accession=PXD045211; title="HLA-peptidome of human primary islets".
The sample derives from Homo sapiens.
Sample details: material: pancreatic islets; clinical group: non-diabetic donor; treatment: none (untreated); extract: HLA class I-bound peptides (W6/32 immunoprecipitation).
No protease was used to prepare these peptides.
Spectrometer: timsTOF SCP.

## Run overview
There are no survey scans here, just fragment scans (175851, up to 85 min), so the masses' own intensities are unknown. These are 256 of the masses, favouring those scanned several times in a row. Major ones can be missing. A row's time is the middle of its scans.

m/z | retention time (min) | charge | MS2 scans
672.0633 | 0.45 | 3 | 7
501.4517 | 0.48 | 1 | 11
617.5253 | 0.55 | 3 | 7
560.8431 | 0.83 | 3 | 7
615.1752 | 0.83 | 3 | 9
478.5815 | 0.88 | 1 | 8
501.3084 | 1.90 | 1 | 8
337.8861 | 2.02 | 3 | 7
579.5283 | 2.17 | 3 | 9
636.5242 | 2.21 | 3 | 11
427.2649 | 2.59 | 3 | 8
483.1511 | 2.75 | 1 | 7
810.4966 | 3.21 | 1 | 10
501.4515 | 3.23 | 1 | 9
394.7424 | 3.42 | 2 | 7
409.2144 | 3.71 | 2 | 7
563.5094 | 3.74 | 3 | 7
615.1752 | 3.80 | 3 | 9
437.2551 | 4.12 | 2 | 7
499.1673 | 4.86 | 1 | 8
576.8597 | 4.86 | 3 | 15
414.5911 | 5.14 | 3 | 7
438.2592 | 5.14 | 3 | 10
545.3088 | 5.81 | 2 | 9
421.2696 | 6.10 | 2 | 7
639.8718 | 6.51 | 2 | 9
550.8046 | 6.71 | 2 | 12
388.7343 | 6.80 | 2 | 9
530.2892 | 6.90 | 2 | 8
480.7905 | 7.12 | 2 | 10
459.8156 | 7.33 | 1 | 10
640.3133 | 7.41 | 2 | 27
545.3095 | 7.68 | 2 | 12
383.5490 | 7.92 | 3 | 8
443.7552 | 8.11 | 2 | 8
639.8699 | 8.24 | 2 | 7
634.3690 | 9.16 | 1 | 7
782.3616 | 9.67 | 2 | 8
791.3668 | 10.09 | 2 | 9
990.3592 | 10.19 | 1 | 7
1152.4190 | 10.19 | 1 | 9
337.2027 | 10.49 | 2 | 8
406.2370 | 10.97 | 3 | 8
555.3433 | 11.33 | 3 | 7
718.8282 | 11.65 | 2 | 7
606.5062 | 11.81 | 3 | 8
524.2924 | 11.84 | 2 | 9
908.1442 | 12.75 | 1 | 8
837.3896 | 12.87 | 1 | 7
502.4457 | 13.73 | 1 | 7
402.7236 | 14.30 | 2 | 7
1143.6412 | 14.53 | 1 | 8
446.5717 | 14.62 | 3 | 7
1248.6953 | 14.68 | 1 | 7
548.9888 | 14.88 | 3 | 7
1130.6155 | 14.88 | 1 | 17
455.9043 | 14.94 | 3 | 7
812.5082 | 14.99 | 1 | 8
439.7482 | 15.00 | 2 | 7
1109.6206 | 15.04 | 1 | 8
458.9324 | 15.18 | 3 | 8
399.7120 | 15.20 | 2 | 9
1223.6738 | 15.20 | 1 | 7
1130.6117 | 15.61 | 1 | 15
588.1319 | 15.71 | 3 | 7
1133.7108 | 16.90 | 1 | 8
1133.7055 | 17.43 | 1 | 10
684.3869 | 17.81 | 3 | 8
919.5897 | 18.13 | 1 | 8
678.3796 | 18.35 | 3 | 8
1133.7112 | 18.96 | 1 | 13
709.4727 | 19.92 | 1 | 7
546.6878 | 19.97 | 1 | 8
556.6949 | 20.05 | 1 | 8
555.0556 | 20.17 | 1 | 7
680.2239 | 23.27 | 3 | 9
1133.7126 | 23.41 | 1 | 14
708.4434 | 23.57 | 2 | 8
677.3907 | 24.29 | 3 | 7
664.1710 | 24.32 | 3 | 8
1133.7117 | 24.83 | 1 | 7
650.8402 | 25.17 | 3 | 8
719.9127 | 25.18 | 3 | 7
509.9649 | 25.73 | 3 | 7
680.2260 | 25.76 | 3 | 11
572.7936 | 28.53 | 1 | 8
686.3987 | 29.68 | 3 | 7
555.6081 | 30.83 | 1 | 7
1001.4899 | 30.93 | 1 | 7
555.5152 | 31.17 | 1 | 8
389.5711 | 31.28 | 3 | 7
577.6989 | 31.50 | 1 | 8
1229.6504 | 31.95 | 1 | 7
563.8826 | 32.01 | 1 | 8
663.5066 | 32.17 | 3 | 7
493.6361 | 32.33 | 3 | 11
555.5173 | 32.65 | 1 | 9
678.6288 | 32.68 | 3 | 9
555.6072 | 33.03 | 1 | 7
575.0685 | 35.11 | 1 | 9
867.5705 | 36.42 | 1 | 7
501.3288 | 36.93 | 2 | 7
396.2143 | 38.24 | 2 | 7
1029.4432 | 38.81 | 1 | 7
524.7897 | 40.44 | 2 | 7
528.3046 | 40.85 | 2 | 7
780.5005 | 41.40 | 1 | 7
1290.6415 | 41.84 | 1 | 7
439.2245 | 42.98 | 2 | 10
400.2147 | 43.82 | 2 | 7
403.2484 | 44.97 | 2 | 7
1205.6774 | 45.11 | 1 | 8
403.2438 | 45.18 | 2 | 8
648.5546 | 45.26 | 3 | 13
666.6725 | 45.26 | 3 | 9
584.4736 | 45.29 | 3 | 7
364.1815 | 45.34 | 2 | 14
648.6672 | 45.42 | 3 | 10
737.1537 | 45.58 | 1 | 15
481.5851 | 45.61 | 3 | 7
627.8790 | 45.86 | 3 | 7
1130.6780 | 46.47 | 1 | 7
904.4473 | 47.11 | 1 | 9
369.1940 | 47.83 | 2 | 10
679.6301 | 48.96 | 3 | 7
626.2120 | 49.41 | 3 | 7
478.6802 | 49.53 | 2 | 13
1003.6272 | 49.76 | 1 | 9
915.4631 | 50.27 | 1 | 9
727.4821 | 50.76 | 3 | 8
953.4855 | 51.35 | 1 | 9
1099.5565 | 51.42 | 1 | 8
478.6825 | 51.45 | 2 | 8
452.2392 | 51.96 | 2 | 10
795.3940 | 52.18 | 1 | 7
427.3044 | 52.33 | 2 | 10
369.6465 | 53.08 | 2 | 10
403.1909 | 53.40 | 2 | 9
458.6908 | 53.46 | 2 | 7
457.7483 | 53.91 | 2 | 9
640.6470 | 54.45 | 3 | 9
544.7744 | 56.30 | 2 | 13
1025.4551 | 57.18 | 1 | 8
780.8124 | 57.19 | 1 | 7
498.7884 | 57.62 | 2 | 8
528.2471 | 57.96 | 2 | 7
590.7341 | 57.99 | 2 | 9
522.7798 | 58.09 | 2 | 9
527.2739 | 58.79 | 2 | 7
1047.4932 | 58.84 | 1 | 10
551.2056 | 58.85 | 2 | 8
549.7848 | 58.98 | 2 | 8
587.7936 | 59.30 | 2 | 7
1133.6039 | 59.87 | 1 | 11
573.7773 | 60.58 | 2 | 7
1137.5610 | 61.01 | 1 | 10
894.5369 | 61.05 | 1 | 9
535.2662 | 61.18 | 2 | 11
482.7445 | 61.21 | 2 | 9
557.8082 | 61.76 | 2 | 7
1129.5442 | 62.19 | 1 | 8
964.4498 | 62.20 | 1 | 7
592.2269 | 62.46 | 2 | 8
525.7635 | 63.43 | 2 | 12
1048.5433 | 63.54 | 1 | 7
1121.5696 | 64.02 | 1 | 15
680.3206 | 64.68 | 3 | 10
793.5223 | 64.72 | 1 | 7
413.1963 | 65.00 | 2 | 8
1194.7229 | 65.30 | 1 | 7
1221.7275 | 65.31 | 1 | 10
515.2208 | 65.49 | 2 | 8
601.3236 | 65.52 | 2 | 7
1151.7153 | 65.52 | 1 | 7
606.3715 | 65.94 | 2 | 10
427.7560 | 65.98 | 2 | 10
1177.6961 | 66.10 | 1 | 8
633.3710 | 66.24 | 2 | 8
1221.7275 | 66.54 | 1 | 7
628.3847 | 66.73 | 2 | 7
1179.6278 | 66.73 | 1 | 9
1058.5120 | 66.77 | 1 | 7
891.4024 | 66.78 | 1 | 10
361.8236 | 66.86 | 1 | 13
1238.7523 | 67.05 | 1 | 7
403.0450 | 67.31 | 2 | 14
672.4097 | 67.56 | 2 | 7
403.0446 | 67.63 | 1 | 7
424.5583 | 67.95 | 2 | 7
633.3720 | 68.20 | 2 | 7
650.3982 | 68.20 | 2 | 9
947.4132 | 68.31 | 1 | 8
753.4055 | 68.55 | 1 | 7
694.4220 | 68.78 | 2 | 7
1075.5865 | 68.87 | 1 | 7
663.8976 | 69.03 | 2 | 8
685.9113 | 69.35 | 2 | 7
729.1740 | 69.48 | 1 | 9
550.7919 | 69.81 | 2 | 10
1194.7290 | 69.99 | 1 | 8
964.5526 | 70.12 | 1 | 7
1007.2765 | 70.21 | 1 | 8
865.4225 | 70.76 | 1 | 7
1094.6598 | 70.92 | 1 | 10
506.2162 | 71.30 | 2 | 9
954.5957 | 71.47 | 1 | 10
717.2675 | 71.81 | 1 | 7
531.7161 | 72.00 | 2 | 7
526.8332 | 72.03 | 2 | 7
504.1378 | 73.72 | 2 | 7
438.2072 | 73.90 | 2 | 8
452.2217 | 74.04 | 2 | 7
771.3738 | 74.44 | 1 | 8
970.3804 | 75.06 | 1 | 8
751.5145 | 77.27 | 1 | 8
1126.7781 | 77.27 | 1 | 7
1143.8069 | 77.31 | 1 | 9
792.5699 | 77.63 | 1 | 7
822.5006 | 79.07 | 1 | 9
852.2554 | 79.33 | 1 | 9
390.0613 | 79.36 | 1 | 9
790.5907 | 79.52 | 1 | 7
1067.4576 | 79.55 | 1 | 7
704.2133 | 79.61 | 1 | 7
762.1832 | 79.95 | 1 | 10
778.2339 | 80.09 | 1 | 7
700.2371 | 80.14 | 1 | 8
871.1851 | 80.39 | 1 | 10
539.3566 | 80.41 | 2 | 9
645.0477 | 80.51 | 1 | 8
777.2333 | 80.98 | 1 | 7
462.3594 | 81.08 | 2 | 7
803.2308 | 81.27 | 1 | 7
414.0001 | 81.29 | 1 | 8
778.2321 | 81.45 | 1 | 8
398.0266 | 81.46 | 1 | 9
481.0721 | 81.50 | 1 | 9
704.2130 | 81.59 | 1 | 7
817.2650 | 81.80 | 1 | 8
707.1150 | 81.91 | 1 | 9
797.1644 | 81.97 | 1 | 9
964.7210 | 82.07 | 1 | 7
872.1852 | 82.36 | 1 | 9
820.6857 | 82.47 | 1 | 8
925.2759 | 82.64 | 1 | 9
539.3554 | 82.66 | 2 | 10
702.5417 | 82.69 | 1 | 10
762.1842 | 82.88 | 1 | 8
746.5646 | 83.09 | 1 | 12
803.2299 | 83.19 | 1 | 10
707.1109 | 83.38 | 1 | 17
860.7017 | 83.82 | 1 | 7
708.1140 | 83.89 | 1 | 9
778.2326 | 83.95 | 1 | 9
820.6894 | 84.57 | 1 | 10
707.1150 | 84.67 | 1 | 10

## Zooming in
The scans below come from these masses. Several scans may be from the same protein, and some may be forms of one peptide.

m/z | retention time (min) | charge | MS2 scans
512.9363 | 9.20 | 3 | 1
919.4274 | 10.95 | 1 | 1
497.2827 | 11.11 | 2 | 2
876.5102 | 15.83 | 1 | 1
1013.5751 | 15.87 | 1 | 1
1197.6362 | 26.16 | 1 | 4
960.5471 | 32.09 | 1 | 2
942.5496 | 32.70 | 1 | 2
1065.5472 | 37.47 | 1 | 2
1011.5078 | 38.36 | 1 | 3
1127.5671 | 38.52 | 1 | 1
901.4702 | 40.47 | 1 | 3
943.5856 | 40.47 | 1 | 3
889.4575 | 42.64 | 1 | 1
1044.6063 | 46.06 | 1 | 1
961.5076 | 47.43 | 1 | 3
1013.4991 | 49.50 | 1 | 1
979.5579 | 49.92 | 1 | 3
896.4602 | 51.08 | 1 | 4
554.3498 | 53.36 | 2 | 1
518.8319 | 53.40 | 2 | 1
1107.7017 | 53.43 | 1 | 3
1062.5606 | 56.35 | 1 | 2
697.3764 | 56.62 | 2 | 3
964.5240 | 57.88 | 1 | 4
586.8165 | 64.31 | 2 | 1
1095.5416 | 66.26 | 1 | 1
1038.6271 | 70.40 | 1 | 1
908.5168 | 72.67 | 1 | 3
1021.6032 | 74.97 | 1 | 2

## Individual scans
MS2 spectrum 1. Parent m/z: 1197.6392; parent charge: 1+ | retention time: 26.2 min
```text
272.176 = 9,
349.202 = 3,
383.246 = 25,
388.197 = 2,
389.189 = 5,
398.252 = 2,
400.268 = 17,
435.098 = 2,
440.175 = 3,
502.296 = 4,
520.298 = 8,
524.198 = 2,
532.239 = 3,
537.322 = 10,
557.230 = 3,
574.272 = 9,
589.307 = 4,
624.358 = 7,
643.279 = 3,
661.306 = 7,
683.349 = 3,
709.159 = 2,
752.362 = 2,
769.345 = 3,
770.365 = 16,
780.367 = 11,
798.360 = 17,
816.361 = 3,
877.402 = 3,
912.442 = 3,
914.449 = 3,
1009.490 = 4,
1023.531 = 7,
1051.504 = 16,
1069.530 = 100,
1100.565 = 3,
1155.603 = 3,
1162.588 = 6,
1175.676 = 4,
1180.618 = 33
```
Fragment matches:
400.268 → y3
537.322 → y4
624.358 → y5
388.197 → b3
574.272 → b4
661.306 → b5
798.360 → b6
1051.504 → b8
520.298 → y4-NH3
1069.530 → y8-NH3
557.230 → b4-NH3
643.279 → b5-H2O
780.367 → b6-H2O
877.402 → b7-H2O
770.365 → a6
1023.531 → a8
1180.618 → parent-NH3
Top hit: (pyro)-QLYWSHPRK (prob. 99%)
Protein: Small ribosomal subunit protein uS14 (RPS29, P62273)

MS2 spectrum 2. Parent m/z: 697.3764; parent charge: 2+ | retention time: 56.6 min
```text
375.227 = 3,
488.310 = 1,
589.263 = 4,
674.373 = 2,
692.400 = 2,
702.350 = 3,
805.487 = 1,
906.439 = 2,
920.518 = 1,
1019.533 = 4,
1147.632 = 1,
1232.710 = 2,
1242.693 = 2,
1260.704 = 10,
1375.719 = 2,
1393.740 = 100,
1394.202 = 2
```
Fragment matches:
375.227 → y3
488.310 → y4
692.400 → y6
805.487 → y7
920.518 → y8
589.263 → b5
702.350 → b6
906.439 → b8
1019.533 → b9
1147.632 → b10
1260.704 → b11
1242.693 → b11-H2O
1232.710 → a11
1393.740 → parent
Top hit: (pyro)-QYAKDIGFIKLD (prob. 99%)
Protein: Small ribosomal subunit protein uS14 (RPS29, P62273)

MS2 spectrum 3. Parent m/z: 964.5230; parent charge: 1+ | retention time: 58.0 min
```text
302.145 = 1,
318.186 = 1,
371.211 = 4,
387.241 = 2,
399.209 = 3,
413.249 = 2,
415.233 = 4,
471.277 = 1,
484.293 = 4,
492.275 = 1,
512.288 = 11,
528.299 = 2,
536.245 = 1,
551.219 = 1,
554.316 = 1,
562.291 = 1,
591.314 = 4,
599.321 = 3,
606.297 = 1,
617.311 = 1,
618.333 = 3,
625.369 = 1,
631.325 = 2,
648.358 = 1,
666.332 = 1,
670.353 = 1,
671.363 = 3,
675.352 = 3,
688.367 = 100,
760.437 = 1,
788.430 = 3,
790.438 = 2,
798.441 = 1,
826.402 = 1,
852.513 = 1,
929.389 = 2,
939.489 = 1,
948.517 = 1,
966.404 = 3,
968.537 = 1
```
Fragment matches:
591.314 → y6
688.367 → y7
675.352 → b6
788.430 → b7
670.353 → y7-H2O
760.437 → a7
302.145 → PGF internal
318.186 → GFL internal
399.209 → PPGF internal
415.233 → PGFL internal
512.288 → PPGFL internal
599.321 → PPGFLS internal
Top hit: YLPPGFLSA (prob. 99%)
Protein: Sterol regulatory element-binding protein 1 (SREBF1, P36956)

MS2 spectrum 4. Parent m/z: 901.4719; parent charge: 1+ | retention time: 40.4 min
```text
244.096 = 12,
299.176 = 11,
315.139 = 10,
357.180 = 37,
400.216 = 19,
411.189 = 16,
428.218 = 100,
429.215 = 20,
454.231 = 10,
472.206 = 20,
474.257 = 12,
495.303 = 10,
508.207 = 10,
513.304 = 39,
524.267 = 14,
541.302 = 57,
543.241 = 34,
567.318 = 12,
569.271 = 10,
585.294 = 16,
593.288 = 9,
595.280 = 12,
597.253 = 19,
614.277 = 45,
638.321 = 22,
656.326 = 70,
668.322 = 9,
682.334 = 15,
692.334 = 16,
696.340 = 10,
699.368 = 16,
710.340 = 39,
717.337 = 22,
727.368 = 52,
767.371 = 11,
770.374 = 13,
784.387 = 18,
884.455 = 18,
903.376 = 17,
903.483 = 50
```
Fragment matches:
474.257 → y5
717.337 → y7
299.176 → b3
428.218 → b4
541.302 → b5
656.326 → b6
727.368 → b7
784.387 → b8
585.294 → y6-H2O
411.189 → b4-NH3
524.267 → b5-NH3
638.321 → b6-H2O
710.340 → b7-NH3
767.371 → b8-NH3
400.216 → a4
513.304 → a5
699.368 → a7
884.455 → parent-NH3
244.096 → NE internal
357.180 → LNE internal
472.206 → NEID internal
429.215 → b4 13C
Top hit: ALNEIDAGV (prob. 98%)
Protein: 6-phosphofructo-2-kinase/fructose-2,6-bisphosphatase 3 (PFKFB3, Q16875) (or a close relative)

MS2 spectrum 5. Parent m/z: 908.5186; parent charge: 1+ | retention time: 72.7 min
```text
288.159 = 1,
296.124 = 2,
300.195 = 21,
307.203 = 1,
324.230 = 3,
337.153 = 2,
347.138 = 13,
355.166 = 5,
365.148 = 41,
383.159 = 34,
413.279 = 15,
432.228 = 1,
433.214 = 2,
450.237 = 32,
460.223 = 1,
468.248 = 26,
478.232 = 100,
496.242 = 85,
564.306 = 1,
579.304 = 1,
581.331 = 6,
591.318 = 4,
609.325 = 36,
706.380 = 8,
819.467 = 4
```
Fragment matches:
300.195 → y3
413.279 → y4
296.124 → b3
383.159 → b4
496.242 → b5
609.325 → b6
706.380 → b7
819.467 → b8
365.148 → b4-H2O
478.232 → b5-H2O
591.318 → b6-H2O
355.166 → a4
468.248 → a5
581.331 → a6
288.159 → SSL internal
324.230 → LLP internal
Top hit: (pyro)-QPSSLLPLA (prob. 99%)
Protein: Cathepsin D (CTSD, P07339)

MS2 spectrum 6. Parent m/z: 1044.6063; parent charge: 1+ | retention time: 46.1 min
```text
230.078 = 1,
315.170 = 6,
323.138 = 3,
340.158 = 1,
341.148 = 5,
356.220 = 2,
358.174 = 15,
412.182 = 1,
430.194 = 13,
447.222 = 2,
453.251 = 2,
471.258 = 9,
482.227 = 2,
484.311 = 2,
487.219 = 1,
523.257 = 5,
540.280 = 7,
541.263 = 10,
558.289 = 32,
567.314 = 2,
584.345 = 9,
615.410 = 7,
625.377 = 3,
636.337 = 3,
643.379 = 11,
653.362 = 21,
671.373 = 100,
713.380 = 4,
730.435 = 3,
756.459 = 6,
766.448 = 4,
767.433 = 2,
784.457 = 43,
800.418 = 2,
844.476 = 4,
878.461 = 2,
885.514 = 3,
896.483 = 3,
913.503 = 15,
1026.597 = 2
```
Fragment matches:
615.410 → y5
730.435 → y6
844.476 → y7
315.170 → b3
430.194 → b4
558.289 → b5
671.373 → b6
784.457 → b7
913.503 → b8
356.220 → y3-H2O
412.182 → b4-H2O
540.280 → b5-H2O
541.263 → b5-NH3
653.362 → b6-H2O
766.448 → b7-H2O
767.433 → b7-NH3
643.379 → a6
756.459 → a7
885.514 → a8
230.078 → ND internal
358.174 → NDK internal
471.258 → INDK internal
484.311 → KIIE internal
Top hit: SINDKIIEL (prob. 99%)
Protein: Sterol regulatory element-binding protein 1 (SREBF1, P36956) (or a close relative)

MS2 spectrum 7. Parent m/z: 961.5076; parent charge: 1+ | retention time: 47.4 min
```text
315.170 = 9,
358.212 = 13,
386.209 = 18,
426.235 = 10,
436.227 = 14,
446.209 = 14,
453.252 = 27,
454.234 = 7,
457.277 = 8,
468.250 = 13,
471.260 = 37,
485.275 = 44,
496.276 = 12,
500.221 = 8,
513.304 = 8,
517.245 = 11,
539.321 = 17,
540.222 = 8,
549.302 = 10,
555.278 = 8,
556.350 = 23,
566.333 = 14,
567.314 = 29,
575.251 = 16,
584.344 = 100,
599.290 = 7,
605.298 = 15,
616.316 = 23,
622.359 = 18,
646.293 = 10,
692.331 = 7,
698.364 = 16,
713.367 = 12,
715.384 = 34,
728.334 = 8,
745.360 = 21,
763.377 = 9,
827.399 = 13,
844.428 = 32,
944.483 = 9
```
Fragment matches:
605.298 → y5
692.331 → y6
763.377 → y7
471.260 → b5
584.344 → b6
715.384 → b7
844.428 → b8
745.360 → y7-H2O
453.252 → b5-H2O
454.234 → b5-NH3
566.333 → b6-H2O
567.314 → b6-NH3
698.364 → b7-NH3
827.399 → b8-NH3
556.350 → a6
944.483 → parent-NH3
315.170 → SNI internal
386.209 → ASNI internal
446.209 → SNIM internal
Top hit: VVASNIMEV (prob. 98%)
Protein: 6-phosphofructo-2-kinase/fructose-2,6-bisphosphatase 3 (PFKFB3, Q16875)

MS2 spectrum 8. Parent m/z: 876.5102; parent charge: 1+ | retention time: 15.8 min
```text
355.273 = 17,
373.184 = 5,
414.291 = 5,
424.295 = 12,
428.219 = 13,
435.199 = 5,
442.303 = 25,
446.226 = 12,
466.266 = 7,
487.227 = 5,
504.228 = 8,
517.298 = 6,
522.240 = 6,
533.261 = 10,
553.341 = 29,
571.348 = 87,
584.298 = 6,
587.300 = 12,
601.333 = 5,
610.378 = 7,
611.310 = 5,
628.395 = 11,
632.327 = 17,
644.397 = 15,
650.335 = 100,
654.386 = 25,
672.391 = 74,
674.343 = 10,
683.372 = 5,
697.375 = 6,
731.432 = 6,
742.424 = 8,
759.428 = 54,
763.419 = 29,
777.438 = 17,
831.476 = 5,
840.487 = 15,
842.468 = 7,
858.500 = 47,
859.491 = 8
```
Fragment matches:
522.240 → y5
650.335 → y6
763.419 → y7
355.273 → b3
442.303 → b4
571.348 → b5
672.391 → b6
759.428 → b7
504.228 → y5-H2O
632.327 → y6-H2O
424.295 → b4-H2O
553.341 → b5-H2O
654.386 → b6-H2O
644.397 → a6
731.432 → a7
858.500 → parent-H2O
446.226 → KSET internal
859.491 → parent-H2O 13C
Top hit: LLKSETSV (prob. 99%)
Protein: UBX domain-containing protein 4 (UBXN4, Q92575)

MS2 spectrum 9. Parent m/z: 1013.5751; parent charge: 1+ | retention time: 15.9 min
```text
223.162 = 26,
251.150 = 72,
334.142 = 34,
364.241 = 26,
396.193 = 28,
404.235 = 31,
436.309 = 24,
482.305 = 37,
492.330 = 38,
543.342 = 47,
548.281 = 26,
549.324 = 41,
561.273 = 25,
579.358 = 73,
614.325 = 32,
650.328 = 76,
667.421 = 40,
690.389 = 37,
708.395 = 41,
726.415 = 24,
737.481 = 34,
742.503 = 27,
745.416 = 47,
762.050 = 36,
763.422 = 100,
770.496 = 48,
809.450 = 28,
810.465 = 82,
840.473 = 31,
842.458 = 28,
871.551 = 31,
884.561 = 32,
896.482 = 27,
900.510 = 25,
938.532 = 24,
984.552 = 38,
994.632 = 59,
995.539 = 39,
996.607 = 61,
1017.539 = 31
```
Compared with scan 8, the neutral mass is about 137.06 Da heavier. Shared peaks include that scan's y6 and y7. Moved by the same mass: scan 8's b3 to 492.330 (b4 here), b4 to 579.358 (b5 here), b6 to 809.450 (b7 here), b7 to 896.482 (b8 here).
Fragment matches:
650.328 → y6
763.422 → y7
251.150 → b2
364.241 → b3
492.330 → b4
579.358 → b5
708.395 → b6
809.450 → b7
896.482 → b8
745.416 → y7-H2O
690.389 → b6-H2O
995.539 → parent-H2O
Top hit: HLLKSETSV (prob. 99%)
Protein: UBX domain-containing protein 4 (UBXN4, Q92575)

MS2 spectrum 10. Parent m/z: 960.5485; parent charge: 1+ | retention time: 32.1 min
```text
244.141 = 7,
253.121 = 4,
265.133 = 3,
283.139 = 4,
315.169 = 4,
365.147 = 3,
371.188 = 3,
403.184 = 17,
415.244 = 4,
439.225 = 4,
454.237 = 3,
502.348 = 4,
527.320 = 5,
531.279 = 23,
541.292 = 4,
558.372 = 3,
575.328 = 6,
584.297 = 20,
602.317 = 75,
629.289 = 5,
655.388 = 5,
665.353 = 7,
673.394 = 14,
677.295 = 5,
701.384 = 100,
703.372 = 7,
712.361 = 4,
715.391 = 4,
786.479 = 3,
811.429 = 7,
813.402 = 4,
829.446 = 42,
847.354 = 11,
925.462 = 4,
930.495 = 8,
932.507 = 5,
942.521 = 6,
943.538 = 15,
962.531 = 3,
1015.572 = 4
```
Fragment matches:
558.372 → y5
673.394 → y6
786.479 → y7
403.184 → b4
531.279 → b5
602.317 → b6
701.384 → b7
829.446 → b8
655.388 → y6-H2O
584.297 → b6-H2O
811.429 → b8-H2O
942.521 → parent-H2O
315.169 → DKA internal
Top hit: SSIDKAVQL (prob. 99%)
Protein: Sterol regulatory element-binding protein 1 (SREBF1, P36956)

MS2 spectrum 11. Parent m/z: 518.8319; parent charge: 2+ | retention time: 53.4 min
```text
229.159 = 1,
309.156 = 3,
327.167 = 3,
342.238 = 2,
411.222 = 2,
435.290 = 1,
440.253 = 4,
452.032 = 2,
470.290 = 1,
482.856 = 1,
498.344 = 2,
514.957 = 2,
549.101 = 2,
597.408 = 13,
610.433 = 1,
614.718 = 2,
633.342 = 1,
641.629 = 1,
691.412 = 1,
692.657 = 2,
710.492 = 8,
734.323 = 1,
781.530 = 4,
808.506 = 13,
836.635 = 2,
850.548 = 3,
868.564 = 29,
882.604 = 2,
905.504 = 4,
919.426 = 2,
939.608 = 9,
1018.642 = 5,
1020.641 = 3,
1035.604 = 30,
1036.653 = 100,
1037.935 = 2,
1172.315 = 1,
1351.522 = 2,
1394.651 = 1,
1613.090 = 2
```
Fragment matches:
229.159 → y2
342.238 → y3
498.344 → y4
597.408 → y5
710.492 → y6
781.530 → y7
868.564 → y8
939.608 → y9
327.167 → b4
440.253 → b5
808.506 → b8
850.548 → y8-H2O
309.156 → b4-H2O
1036.653 → parent
Top hit: PASALVRIPL (prob. 99%)
Protein: Cathepsin D (CTSD, P07339)

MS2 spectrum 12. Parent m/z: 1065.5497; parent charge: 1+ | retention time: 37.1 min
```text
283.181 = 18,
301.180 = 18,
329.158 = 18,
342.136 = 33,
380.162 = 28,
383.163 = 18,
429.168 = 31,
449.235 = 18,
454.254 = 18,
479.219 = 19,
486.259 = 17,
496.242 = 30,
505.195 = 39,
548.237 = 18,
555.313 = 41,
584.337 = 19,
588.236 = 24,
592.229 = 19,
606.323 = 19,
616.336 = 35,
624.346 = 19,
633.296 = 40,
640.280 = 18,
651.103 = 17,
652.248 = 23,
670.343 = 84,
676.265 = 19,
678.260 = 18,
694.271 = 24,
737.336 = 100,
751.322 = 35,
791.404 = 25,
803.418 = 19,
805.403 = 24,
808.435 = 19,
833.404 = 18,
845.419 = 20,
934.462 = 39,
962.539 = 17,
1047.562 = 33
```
Fragment matches:
640.280 → y5
737.336 → y6
555.313 → b5
670.343 → b6
833.404 → b7
934.462 → b8
805.403 → a7
429.168 → SPED internal
505.195 → PEDY internal
Top hit: KLSPEDYTL (prob. 95%)
Protein: Cathepsin D (CTSD, P07339)

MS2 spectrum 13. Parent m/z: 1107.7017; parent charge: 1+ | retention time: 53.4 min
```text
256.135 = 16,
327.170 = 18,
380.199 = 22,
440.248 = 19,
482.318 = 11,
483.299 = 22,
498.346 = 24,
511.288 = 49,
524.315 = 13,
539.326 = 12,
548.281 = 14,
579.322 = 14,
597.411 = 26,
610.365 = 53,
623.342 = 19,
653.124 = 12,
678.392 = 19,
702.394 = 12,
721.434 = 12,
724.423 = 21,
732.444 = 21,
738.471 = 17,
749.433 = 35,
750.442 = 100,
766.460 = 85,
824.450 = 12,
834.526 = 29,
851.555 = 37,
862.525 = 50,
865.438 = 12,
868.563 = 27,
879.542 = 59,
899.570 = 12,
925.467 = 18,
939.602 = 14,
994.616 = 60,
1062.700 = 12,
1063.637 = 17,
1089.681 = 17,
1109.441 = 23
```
Compared with scan 11, the neutral mass is about 71.05 Da heavier. Recurring here: that scan's y4, y5, y8 and y9. Moved by the same mass: that scan's b5 to 511.288 (b6 here), b8 to 879.542 (b9 here).
Fragment matches:
498.346 → y4
597.411 → y5
868.563 → y8
939.602 → y9
327.170 → b4
511.288 → b6
610.365 → b7
766.460 → b8
879.542 → b9
380.199 → b5-H2O
749.433 → b8-NH3
862.525 → b9-NH3
483.299 → a6
738.471 → a8
851.555 → a9
1089.681 → parent-H2O
256.135 → PAS internal
440.248 → PASAL internal
539.326 → PASALV internal
Top hit: APASALVRIPL (prob. 99%)
Protein: Cathepsin D (CTSD, P07339)

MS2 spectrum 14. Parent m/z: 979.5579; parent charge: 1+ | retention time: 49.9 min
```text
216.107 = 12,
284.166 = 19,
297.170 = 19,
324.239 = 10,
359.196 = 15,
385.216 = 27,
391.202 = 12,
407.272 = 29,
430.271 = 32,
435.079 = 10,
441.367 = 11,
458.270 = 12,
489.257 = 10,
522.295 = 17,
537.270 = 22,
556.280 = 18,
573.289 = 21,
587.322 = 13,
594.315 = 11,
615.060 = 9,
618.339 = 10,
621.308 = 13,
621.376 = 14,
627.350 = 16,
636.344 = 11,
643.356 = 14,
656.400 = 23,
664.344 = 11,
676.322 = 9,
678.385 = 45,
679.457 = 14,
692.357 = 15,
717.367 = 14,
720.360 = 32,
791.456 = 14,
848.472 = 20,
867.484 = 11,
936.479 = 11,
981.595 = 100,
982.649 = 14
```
Fragment matches:
407.272 → y3
522.295 → y4
621.376 → y5
678.385 → y6
791.456 → y7
359.196 → b4
458.270 → b5
573.289 → b6
720.360 → b7
848.472 → b8
430.271 → a5
692.357 → a7
385.216 → IGVD internal
391.202 → DFK internal
Top hit: STIGVDFKI (prob. 99%)
Protein: Ras-related protein Rab-1A (RAB1A, P62820) (or a close relative)

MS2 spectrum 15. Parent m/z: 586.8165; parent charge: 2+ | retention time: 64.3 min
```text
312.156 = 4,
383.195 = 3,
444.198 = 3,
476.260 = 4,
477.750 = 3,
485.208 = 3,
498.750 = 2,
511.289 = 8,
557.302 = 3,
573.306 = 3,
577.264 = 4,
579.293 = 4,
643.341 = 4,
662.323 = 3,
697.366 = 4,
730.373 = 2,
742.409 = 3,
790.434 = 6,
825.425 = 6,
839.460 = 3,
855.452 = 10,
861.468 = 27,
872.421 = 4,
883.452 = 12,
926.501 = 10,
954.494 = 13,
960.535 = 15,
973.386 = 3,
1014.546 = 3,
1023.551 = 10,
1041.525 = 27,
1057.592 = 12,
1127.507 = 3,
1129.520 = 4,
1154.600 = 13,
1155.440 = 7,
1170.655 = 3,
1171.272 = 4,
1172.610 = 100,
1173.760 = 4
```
Fragment matches:
476.260 → y4
662.323 → y5
790.434 → y6
861.468 → y7
960.535 → y8
1057.592 → y9
312.156 → b3
383.195 → b4
511.289 → b5
697.366 → b6
883.452 → b7
954.494 → b8
477.750 → b8++
1041.525 → b9
855.452 → a7
926.501 → a8
1172.610 → parent
Top hit: DPVAKWWASL (prob. 99%)
Protein: Sterol regulatory element-binding protein 1 (SREBF1, P36956)

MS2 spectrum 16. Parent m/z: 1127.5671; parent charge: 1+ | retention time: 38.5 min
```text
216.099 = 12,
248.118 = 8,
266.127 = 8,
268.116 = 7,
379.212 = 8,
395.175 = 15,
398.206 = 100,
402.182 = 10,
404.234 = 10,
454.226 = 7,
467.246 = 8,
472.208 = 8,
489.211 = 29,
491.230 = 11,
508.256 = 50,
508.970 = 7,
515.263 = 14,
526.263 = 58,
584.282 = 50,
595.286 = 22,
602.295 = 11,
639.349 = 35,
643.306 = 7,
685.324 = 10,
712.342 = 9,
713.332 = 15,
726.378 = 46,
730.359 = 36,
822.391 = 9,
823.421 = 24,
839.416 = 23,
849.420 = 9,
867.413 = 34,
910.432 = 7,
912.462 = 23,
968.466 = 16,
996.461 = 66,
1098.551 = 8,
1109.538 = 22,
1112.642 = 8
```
Fragment matches:
398.206 → y3
526.263 → y4
639.349 → y5
726.378 → y6
912.462 → y7
216.099 → b2
402.182 → b3
489.211 → b4
602.295 → b5
730.359 → b6
867.413 → b7
996.461 → b8
508.256 → y4-H2O
584.282 → b5-H2O
712.342 → b6-H2O
713.332 → b6-NH3
839.416 → a7
968.466 → a8
1109.538 → parent-H2O
266.127 → QH internal
379.212 → LQH internal
395.175 → QHE internal
515.263 → QWSL internal
Top hit: SQWSLQHEI (prob. 99%)
Protein: Nucleoporin SEH1 (SEH1L, Q96EE3)

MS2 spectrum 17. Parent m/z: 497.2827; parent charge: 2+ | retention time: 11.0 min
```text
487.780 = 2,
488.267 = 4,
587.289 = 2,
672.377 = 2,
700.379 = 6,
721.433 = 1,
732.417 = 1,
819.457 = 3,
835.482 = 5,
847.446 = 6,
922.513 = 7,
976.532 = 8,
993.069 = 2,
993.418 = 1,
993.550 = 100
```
Fragment matches:
721.433 → y6
835.482 → y7
922.513 → y8
587.289 → b6
700.379 → b7
847.446 → b8
672.377 → a7
819.457 → a8
488.267 → parent-H2O++
993.550 → parent
Top hit: ASNGRTLFK (prob. 99%)
Protein: DnaJ homolog subfamily C member 13 (DNAJC13, O75165)

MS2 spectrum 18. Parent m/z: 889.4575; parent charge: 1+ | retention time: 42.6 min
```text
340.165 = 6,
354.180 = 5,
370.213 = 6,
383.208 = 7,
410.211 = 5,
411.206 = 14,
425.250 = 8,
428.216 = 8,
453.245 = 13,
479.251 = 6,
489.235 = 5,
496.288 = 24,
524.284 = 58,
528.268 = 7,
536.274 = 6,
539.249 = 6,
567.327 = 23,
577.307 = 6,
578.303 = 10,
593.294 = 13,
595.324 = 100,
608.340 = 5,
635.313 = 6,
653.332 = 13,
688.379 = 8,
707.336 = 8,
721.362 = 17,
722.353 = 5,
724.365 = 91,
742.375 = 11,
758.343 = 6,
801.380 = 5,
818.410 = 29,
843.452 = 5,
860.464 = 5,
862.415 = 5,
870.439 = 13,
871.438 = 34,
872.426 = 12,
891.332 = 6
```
Fragment matches:
479.251 → y4
536.274 → y5
593.294 → y6
721.362 → y7
818.410 → y8
354.180 → b4
411.206 → b5
524.284 → b6
595.324 → b7
724.365 → b8
801.380 → y8-NH3
577.307 → b7-H2O
578.303 → b7-NH3
707.336 → b8-NH3
383.208 → a5
496.288 → a6
567.327 → a7
871.438 → parent-H2O
872.426 → parent-NH3
340.165 → PQGG internal
453.245 → PQGGL internal
722.353 → y7 13C
Top hit: APQGGLAEF (prob. 99%)
Protein: Secretory carrier-associated membrane protein 2 (SCAMP2, O15127)

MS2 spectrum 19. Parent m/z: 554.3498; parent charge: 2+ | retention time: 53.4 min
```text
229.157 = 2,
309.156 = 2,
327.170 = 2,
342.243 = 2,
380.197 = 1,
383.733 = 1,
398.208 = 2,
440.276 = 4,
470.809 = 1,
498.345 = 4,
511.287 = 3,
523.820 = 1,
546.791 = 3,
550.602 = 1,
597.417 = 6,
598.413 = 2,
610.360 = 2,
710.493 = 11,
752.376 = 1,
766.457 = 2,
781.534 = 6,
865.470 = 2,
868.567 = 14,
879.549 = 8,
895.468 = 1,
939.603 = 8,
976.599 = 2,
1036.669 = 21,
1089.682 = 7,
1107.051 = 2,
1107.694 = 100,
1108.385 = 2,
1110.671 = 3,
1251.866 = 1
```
The same neutral mass as scan 13, in a different charge state and at about the same time. The peaks in common include scan 13's b6, b7, b8, b9, y4, y5, y8 and y9.
Fragment matches:
229.157 → y2
342.243 → y3
498.345 → y4
597.417 → y5
710.493 → y6
781.534 → y7
868.567 → y8
939.603 → y9
1036.669 → y10
327.170 → b4
398.208 → b5
511.287 → b6
610.360 → b7
766.457 → b8
383.733 → b8++
879.549 → b9
440.276 → b9++
976.599 → b10
309.156 → b4-H2O
380.197 → b5-H2O
1107.694 → parent
598.413 → y5 13C
Top hit: APASALVRIPL (prob. 99%)
Protein: Cathepsin D (CTSD, P07339)

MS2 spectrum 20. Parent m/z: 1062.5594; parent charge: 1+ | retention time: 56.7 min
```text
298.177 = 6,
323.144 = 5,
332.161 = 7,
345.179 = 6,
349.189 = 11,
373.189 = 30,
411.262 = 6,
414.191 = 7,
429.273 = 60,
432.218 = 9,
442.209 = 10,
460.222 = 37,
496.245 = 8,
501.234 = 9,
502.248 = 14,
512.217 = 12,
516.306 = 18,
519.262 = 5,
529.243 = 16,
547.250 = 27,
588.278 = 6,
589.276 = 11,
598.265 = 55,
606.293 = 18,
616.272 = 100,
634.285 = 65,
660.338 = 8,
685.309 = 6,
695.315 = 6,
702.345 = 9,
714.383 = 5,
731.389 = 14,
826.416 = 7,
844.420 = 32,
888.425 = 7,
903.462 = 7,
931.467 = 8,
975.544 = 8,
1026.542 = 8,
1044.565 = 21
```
Fragment matches:
429.273 → y4
516.306 → y5
731.389 → y7
332.161 → b3
460.222 → b4
547.250 → b5
634.285 → b6
844.420 → b8
931.467 → b9
411.262 → y4-H2O
714.383 → y7-NH3
529.243 → b5-H2O
616.272 → b6-H2O
826.416 → b8-H2O
519.262 → a5
606.293 → a6
903.462 → a9
298.177 → SPL internal
373.189 → PFQ internal
Top hit: SPFQSSPLSL (prob. 99%)
Protein: Sterol regulatory element-binding protein 1 (SREBF1, P36956)

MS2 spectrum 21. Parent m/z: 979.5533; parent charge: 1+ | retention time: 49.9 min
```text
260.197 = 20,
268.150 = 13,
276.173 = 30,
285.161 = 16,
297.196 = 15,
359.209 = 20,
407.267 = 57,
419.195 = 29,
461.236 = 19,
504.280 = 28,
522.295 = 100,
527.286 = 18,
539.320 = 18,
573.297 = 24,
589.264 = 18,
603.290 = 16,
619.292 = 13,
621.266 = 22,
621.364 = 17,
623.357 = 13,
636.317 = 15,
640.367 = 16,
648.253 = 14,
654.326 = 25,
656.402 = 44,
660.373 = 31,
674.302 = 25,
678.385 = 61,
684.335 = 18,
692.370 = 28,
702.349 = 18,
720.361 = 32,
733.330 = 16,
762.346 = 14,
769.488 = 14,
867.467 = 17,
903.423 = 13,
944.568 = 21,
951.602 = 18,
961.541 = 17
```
The same precursor as scan 14 and at about the same time. Recurring here: that scan's b7, y3, y4, y5 and y6.
Fragment matches:
260.197 → y2
407.267 → y3
522.295 → y4
621.364 → y5
678.385 → y6
720.361 → b7
504.280 → y4-H2O
660.373 → y6-H2O
702.349 → b7-H2O
692.370 → a7
961.541 → parent-H2O
276.173 → FK internal
419.195 → GVDF internal
Top hit: STIGVDFKI (prob. 99%)
Protein: Ras-related protein Rab-1A (RAB1A, P62820) (or a close relative)

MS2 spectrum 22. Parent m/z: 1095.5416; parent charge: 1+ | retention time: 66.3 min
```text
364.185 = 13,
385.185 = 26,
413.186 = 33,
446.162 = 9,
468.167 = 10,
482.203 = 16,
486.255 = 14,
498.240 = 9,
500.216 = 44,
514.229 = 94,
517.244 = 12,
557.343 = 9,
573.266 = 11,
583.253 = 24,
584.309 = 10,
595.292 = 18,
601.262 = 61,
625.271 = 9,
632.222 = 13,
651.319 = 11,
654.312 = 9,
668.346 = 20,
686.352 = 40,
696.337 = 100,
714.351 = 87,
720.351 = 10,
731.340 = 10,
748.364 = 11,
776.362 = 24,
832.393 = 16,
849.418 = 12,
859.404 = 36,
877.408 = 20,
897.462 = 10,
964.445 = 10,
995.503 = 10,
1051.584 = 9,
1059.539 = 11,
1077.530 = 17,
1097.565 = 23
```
Fragment matches:
385.185 → b3
514.229 → b4
601.262 → b5
714.351 → b6
877.408 → b7
964.445 → b8
364.185 → y3-H2O
583.253 → b5-H2O
696.337 → b6-H2O
859.404 → b7-H2O
573.266 → a5
686.352 → a6
849.418 → a7
1077.530 → parent-H2O
413.186 → PWE internal
500.216 → PWES internal
776.362 → PWESLY internal
Top hit: TPWESLYSL (prob. 98%)
Protein: Sterol regulatory element-binding protein 1 (SREBF1, P36956)

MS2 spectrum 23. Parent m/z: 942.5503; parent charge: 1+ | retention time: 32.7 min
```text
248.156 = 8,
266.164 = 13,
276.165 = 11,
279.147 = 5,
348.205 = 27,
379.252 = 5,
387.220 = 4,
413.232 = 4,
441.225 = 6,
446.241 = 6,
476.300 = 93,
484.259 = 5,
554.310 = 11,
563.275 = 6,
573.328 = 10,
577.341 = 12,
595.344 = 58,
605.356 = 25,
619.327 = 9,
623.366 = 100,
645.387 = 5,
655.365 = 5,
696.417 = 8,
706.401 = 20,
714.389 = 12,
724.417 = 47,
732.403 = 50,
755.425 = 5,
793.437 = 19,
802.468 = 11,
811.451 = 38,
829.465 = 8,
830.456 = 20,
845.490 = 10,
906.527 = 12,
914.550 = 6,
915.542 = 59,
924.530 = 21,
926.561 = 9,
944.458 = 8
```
Fragment matches:
595.344 → y5
732.403 → y6
845.490 → y7
348.205 → b3
476.300 → b4
623.366 → b5
724.417 → b6
811.451 → b7
577.341 → y5-H2O
714.389 → y6-H2O
605.356 → b5-H2O
706.401 → b6-H2O
793.437 → b7-H2O
696.417 → a6
924.530 → parent-H2O
266.164 → HK internal
379.252 → LHK internal
413.232 → HKF internal
Top hit: PLHKFTSI (prob. 99%)
Protein: Cathepsin D (CTSD, P07339)

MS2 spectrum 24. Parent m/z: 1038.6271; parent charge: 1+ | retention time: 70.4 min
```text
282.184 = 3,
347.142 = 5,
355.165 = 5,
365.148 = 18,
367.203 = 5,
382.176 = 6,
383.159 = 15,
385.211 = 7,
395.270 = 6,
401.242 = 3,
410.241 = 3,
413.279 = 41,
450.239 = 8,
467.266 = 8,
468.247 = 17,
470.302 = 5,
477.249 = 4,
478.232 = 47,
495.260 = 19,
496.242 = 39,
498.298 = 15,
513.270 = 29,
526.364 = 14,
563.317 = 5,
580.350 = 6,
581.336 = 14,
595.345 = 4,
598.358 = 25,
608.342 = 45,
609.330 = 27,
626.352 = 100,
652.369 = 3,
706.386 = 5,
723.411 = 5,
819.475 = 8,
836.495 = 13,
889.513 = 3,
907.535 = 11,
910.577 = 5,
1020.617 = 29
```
Relative to scan 5, the neutral mass is about 130.11 Da heavier. Shifted by that mass: that scan's b4 to 513.270 (b5 here), b5 to 626.352 (b6 here), b7 to 836.495 (b8 here).
Fragment matches:
413.279 → y4
526.364 → y5
910.577 → y9
513.270 → b5
626.352 → b6
723.411 → b7
836.495 → b8
907.535 → b9
395.270 → y4-H2O
495.260 → b5-H2O
496.242 → b5-NH3
608.342 → b6-H2O
609.330 → b6-NH3
706.386 → b7-NH3
819.475 → b8-NH3
889.513 → b9-H2O
598.358 → a6
1020.617 → parent-H2O
282.184 → PLA internal
385.211 → PSSL internal
401.242 → SSLL internal
498.298 → PSSLL internal
595.345 → PSSLLP internal
Top hit: QPSSLLPLAL (prob. 99%)
Protein: Cathepsin D (CTSD, P07339)

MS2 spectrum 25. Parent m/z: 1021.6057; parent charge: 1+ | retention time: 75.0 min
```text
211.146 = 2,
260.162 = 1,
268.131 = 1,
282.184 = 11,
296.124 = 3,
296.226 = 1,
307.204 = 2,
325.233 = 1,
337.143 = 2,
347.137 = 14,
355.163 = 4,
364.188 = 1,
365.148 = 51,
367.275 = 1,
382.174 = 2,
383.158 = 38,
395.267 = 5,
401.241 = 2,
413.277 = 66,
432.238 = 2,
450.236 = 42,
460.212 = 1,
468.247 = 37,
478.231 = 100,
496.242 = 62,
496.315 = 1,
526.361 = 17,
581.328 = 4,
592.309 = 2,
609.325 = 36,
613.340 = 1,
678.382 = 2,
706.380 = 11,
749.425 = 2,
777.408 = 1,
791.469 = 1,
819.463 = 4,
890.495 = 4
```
Compared with scan 24, this peptide measures about 17.02 Da lighter. Recurring here: scan 24's y4 and y5. Shifted by that mass: that scan's b5 to 496.242, b6 to 609.325, b7 to 706.380, b8 to 819.463, b9 to 890.495.
Fragment matches:
413.277 → y4
526.361 → y5
296.124 → b3
383.158 → b4
496.242 → b5
609.325 → b6
706.380 → b7
819.463 → b8
890.495 → b9
395.267 → y4-H2O
478.231 → b5-H2O
268.131 → a3
355.163 → a4
468.247 → a5
581.328 → a6
678.382 → a7
791.469 → a8
211.146 → LP internal
282.184 → PLA internal
401.241 → SSLL internal
Top hit: (pyro)-QPSSLLPLAL (prob. 99%)
Protein: Cathepsin D (CTSD, P07339)

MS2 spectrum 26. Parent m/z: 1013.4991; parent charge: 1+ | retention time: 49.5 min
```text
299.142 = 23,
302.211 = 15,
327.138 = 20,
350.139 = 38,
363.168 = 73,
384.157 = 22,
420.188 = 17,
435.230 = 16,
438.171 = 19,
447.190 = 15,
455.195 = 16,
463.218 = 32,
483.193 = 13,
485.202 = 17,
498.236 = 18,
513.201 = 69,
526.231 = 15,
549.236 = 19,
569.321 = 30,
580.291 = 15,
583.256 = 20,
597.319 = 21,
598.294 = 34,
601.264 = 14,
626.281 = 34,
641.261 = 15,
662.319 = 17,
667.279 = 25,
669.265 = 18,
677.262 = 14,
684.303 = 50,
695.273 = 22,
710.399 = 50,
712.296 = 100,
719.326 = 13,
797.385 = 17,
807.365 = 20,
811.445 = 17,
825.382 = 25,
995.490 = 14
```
Fragment matches:
302.211 → y3
363.168 → b3
526.231 → b4
583.256 → b5
712.296 → b6
825.382 → b7
695.273 → b6-NH3
807.365 → b7-H2O
498.236 → a4
684.303 → a6
797.385 → a7
995.490 → parent-H2O
350.139 → YGE internal
384.157 → YYG internal
455.195 → QYY internal
463.218 → YGEI internal
513.201 → YYGE internal
Top hit: AQYYGEIGI (prob. 99%)
Protein: Cathepsin D (CTSD, P07339)

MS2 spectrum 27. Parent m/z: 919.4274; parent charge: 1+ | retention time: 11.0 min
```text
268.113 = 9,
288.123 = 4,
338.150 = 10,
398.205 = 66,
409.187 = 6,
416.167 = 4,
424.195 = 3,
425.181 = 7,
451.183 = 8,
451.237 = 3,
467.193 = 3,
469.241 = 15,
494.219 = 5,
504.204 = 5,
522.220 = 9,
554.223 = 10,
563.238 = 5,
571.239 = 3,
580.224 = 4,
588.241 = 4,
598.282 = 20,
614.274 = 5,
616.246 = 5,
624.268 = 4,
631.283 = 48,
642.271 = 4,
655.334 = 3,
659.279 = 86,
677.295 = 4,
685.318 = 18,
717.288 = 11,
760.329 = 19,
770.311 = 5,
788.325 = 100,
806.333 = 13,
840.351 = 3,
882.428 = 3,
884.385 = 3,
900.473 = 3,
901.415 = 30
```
Fragment matches:
398.205 → y3
469.241 → y4
598.282 → y5
685.318 → y6
451.183 → b4
522.220 → b5
659.279 → b6
788.325 → b7
451.237 → y4-H2O
504.204 → b5-H2O
770.311 → b7-H2O
494.219 → a5
631.283 → a6
760.329 → a7
901.415 → parent-H2O
288.123 → SEA internal
338.150 → EAH internal
425.181 → SEAH internal
467.193 → EAHE internal
Top hit: AYSEAHEI (prob. 99%)
Protein: 14-3-3 protein gamma (YWHAG, P61981)

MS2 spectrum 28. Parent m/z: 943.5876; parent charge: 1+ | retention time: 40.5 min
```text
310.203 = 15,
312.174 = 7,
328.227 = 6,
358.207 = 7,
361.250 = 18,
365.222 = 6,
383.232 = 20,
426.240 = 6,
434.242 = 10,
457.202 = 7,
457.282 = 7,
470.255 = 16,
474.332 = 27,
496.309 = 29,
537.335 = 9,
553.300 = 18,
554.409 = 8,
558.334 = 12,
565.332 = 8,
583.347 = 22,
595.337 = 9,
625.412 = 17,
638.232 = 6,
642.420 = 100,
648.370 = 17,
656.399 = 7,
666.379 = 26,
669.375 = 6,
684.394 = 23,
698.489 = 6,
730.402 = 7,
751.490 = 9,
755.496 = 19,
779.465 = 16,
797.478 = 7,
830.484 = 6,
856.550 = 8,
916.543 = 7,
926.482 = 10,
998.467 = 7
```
Fragment matches:
361.250 → y3
474.332 → y4
642.420 → y6
755.496 → y7
856.550 → y8
470.255 → b5
583.347 → b6
684.394 → b7
797.478 → b8
565.332 → b6-H2O
666.379 → b7-H2O
779.465 → b8-H2O
656.399 → a7
328.227 → ITL internal
383.232 → TLPA internal
496.309 → PAITL internal
Top hit: STLPAITLK (prob. 99%)
Protein: Cathepsin D (CTSD, P07339)

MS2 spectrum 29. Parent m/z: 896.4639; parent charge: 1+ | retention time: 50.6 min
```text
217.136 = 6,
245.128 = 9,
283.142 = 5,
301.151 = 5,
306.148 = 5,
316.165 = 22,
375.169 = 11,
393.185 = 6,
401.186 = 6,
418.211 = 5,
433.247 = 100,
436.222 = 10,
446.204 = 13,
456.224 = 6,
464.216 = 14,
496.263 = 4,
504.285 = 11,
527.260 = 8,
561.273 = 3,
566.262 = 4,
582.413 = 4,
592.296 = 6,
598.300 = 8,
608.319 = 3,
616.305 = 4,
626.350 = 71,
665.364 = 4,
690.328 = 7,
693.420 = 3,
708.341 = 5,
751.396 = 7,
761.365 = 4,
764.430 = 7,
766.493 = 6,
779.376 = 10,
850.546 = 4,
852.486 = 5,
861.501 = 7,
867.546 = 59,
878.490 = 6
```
Fragment matches:
433.247 → y4
504.285 → y5
306.148 → b3
393.185 → b4
464.216 → b5
561.273 → b6
708.341 → b7
779.376 → b8
375.169 → b4-H2O
446.204 → b5-H2O
690.328 → b7-H2O
761.365 → b8-H2O
436.222 → a5
316.165 → APF internal
Top hit: AAYSAPFAV (prob. 99%)
Protein: Required for drug-induced death protein 1 (C1orf115, Q9H7X2)

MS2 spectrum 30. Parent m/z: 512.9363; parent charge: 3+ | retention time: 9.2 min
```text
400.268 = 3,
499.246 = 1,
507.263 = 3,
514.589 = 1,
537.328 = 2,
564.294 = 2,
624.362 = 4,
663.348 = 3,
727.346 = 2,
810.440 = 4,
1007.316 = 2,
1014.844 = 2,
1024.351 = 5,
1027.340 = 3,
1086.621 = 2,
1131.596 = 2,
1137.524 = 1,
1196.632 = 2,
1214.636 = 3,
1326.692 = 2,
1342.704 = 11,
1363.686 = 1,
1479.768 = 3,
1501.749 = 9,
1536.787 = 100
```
Compared with scan 1, the neutral mass is about 339.16 Da heavier. Shared peaks include scan 1's y3, y4 and y5. Moved by the same mass: that scan's b3 to 727.346 (b6 here), b6 to 1137.524 (b9 here).
Fragment matches:
400.268 → y3
537.328 → y4
624.362 → y5
810.440 → y6
1214.636 → y9
1342.704 → y10
1479.768 → y11
564.294 → b5
727.346 → b6
1137.524 → b9
1196.632 → y9-H2O
663.348 → y10-NH3++
507.263 → parent-NH3+++
1536.787 → parent
Top hit: GHQQLYWSHPRK (prob. 99%)
Protein: Small ribosomal subunit protein uS14 (RPS29, P62273)

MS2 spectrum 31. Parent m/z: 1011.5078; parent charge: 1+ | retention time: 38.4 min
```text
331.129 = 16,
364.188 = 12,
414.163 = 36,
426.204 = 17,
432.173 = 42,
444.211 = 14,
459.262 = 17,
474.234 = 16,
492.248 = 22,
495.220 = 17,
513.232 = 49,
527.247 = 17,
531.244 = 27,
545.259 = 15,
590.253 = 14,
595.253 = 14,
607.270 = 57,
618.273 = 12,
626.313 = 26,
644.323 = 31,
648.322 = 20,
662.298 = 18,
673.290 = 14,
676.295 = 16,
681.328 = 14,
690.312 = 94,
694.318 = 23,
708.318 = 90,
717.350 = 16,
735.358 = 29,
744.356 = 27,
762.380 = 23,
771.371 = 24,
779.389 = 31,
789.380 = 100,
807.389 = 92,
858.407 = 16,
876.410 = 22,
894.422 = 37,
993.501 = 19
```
Fragment matches:
648.322 → y6
735.358 → y7
364.188 → b3
492.248 → b4
607.270 → b5
708.318 → b6
807.389 → b7
894.422 → b8
717.350 → y7-H2O
474.234 → b4-H2O
590.253 → b5-NH3
690.312 → b6-H2O
789.380 → b7-H2O
876.410 → b8-H2O
779.389 → a7
993.501 → parent-H2O
331.129 → SQD internal
432.173 → SQDT internal
444.211 → LSQD internal
Top hit: YLSQDTVSV (prob. 99%)
Protein: Cathepsin D (CTSD, P07339)

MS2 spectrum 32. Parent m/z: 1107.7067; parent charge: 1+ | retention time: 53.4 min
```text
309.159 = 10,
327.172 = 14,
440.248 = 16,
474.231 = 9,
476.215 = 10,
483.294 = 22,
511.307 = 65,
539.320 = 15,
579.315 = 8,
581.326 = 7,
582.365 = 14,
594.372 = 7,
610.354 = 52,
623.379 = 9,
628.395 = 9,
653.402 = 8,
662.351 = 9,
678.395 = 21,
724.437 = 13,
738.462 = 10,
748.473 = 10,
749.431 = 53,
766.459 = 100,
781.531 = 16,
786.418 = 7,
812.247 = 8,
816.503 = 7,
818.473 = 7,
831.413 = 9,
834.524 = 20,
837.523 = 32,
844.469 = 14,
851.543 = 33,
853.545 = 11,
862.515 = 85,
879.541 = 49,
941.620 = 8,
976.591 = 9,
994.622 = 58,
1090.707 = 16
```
The same precursor as scan 13 and at about the same time. Recurring here: scan 13's b4, b7, b8 and b9.
Fragment matches:
781.531 → y7
327.172 → b4
610.354 → b7
766.459 → b8
879.541 → b9
976.591 → b10
851.543 → y8-NH3
749.431 → b8-NH3
862.515 → b9-NH3
582.365 → a7
738.462 → a8
440.248 → PASAL internal
539.320 → PASALV internal
Top hit: APASALVRIPL (prob. 99%)
Protein: Cathepsin D (CTSD, P07339)

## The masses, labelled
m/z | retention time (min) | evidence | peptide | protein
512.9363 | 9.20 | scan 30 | GHQQLYWSHPRK | RPS29
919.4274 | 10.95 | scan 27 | AYSEAHEI | YWHAG
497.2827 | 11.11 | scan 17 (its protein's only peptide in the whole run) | ASNGRTLFK | DNAJC13 (rests on one peptide)
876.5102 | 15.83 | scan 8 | LLKSETSV | UBXN4
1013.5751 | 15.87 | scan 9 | HLLKSETSV | UBXN4
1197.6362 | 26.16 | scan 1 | (pyro)-QLYWSHPRK | RPS29
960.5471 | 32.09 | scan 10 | SSIDKAVQL | SREBF1
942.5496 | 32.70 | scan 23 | PLHKFTSI | CTSD
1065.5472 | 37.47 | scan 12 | KLSPEDYTL | CTSD
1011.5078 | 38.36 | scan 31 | YLSQDTVSV | CTSD
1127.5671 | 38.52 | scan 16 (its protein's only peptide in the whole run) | SQWSLQHEI | SEH1L (rests on one peptide)
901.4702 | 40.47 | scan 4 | ALNEIDAGV | PFKFB3 (or a close relative)
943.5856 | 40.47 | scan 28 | STLPAITLK | CTSD
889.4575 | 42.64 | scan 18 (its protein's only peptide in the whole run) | APQGGLAEF | SCAMP2 (rests on one peptide)
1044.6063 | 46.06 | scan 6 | SINDKIIEL | SREBF1 (or a close relative)
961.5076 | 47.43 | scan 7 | VVASNIMEV | PFKFB3
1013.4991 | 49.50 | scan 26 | AQYYGEIGI | CTSD
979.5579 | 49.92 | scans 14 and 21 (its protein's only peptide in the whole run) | STIGVDFKI | RAB1A (or a close relative) (rests on one peptide)
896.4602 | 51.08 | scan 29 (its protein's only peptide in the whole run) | AAYSAPFAV | C1orf115 (rests on one peptide)
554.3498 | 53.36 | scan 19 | APASALVRIPL | CTSD
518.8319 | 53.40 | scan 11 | PASALVRIPL | CTSD
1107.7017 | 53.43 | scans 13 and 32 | APASALVRIPL | CTSD
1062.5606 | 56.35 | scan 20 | SPFQSSPLSL | SREBF1
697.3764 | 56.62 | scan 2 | (pyro)-QYAKDIGFIKLD | RPS29
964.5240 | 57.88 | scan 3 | YLPPGFLSA | SREBF1
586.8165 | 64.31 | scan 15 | DPVAKWWASL | SREBF1
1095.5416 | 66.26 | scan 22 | TPWESLYSL | SREBF1
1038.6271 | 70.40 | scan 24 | QPSSLLPLAL | CTSD
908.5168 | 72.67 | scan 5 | (pyro)-QPSSLLPLA | CTSD
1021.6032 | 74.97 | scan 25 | (pyro)-QPSSLLPLAL | CTSD

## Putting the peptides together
- Scans 1, 2 and 30: 3 peptides of Small ribosomal subunit protein uS14 (RPS29, P62273). These scans cover residues 2-13 and 45-56 of its 56 residues.
- Scans 3, 6, 10, 15, 20 and 22: 6 peptides of Sterol regulatory element-binding protein 1 (SREBF1, P36956). These scans cover residues 338-346, 434-443, 782-790, 870-879, 963-971 and 1096-1104 of its 1147 residues. 1 of the peptides could also come from a close relative.
- Scans 4 and 7: 2 peptides of 6-phosphofructo-2-kinase/fructose-2,6-bisphosphatase 3 (PFKFB3, Q16875). These scans cover residues 160-168 and 320-328 of its 520 residues. 1 of the peptides could also come from a close relative.
- Scans 5, 11, 12, 13, 19, 23, 24, 25, 26, 28, 31 and 32: 9 peptides of Cathepsin D (CTSD, P07339). These scans cover residues 2-11, 16-32, 77-85, 150-158, 333-341 and 348-356 of its 412 residues.
- Scans 8 and 9: 2 peptides of UBX domain-containing protein 4 (UBXN4, Q92575). These scans cover residues 113-121 of its 508 residues.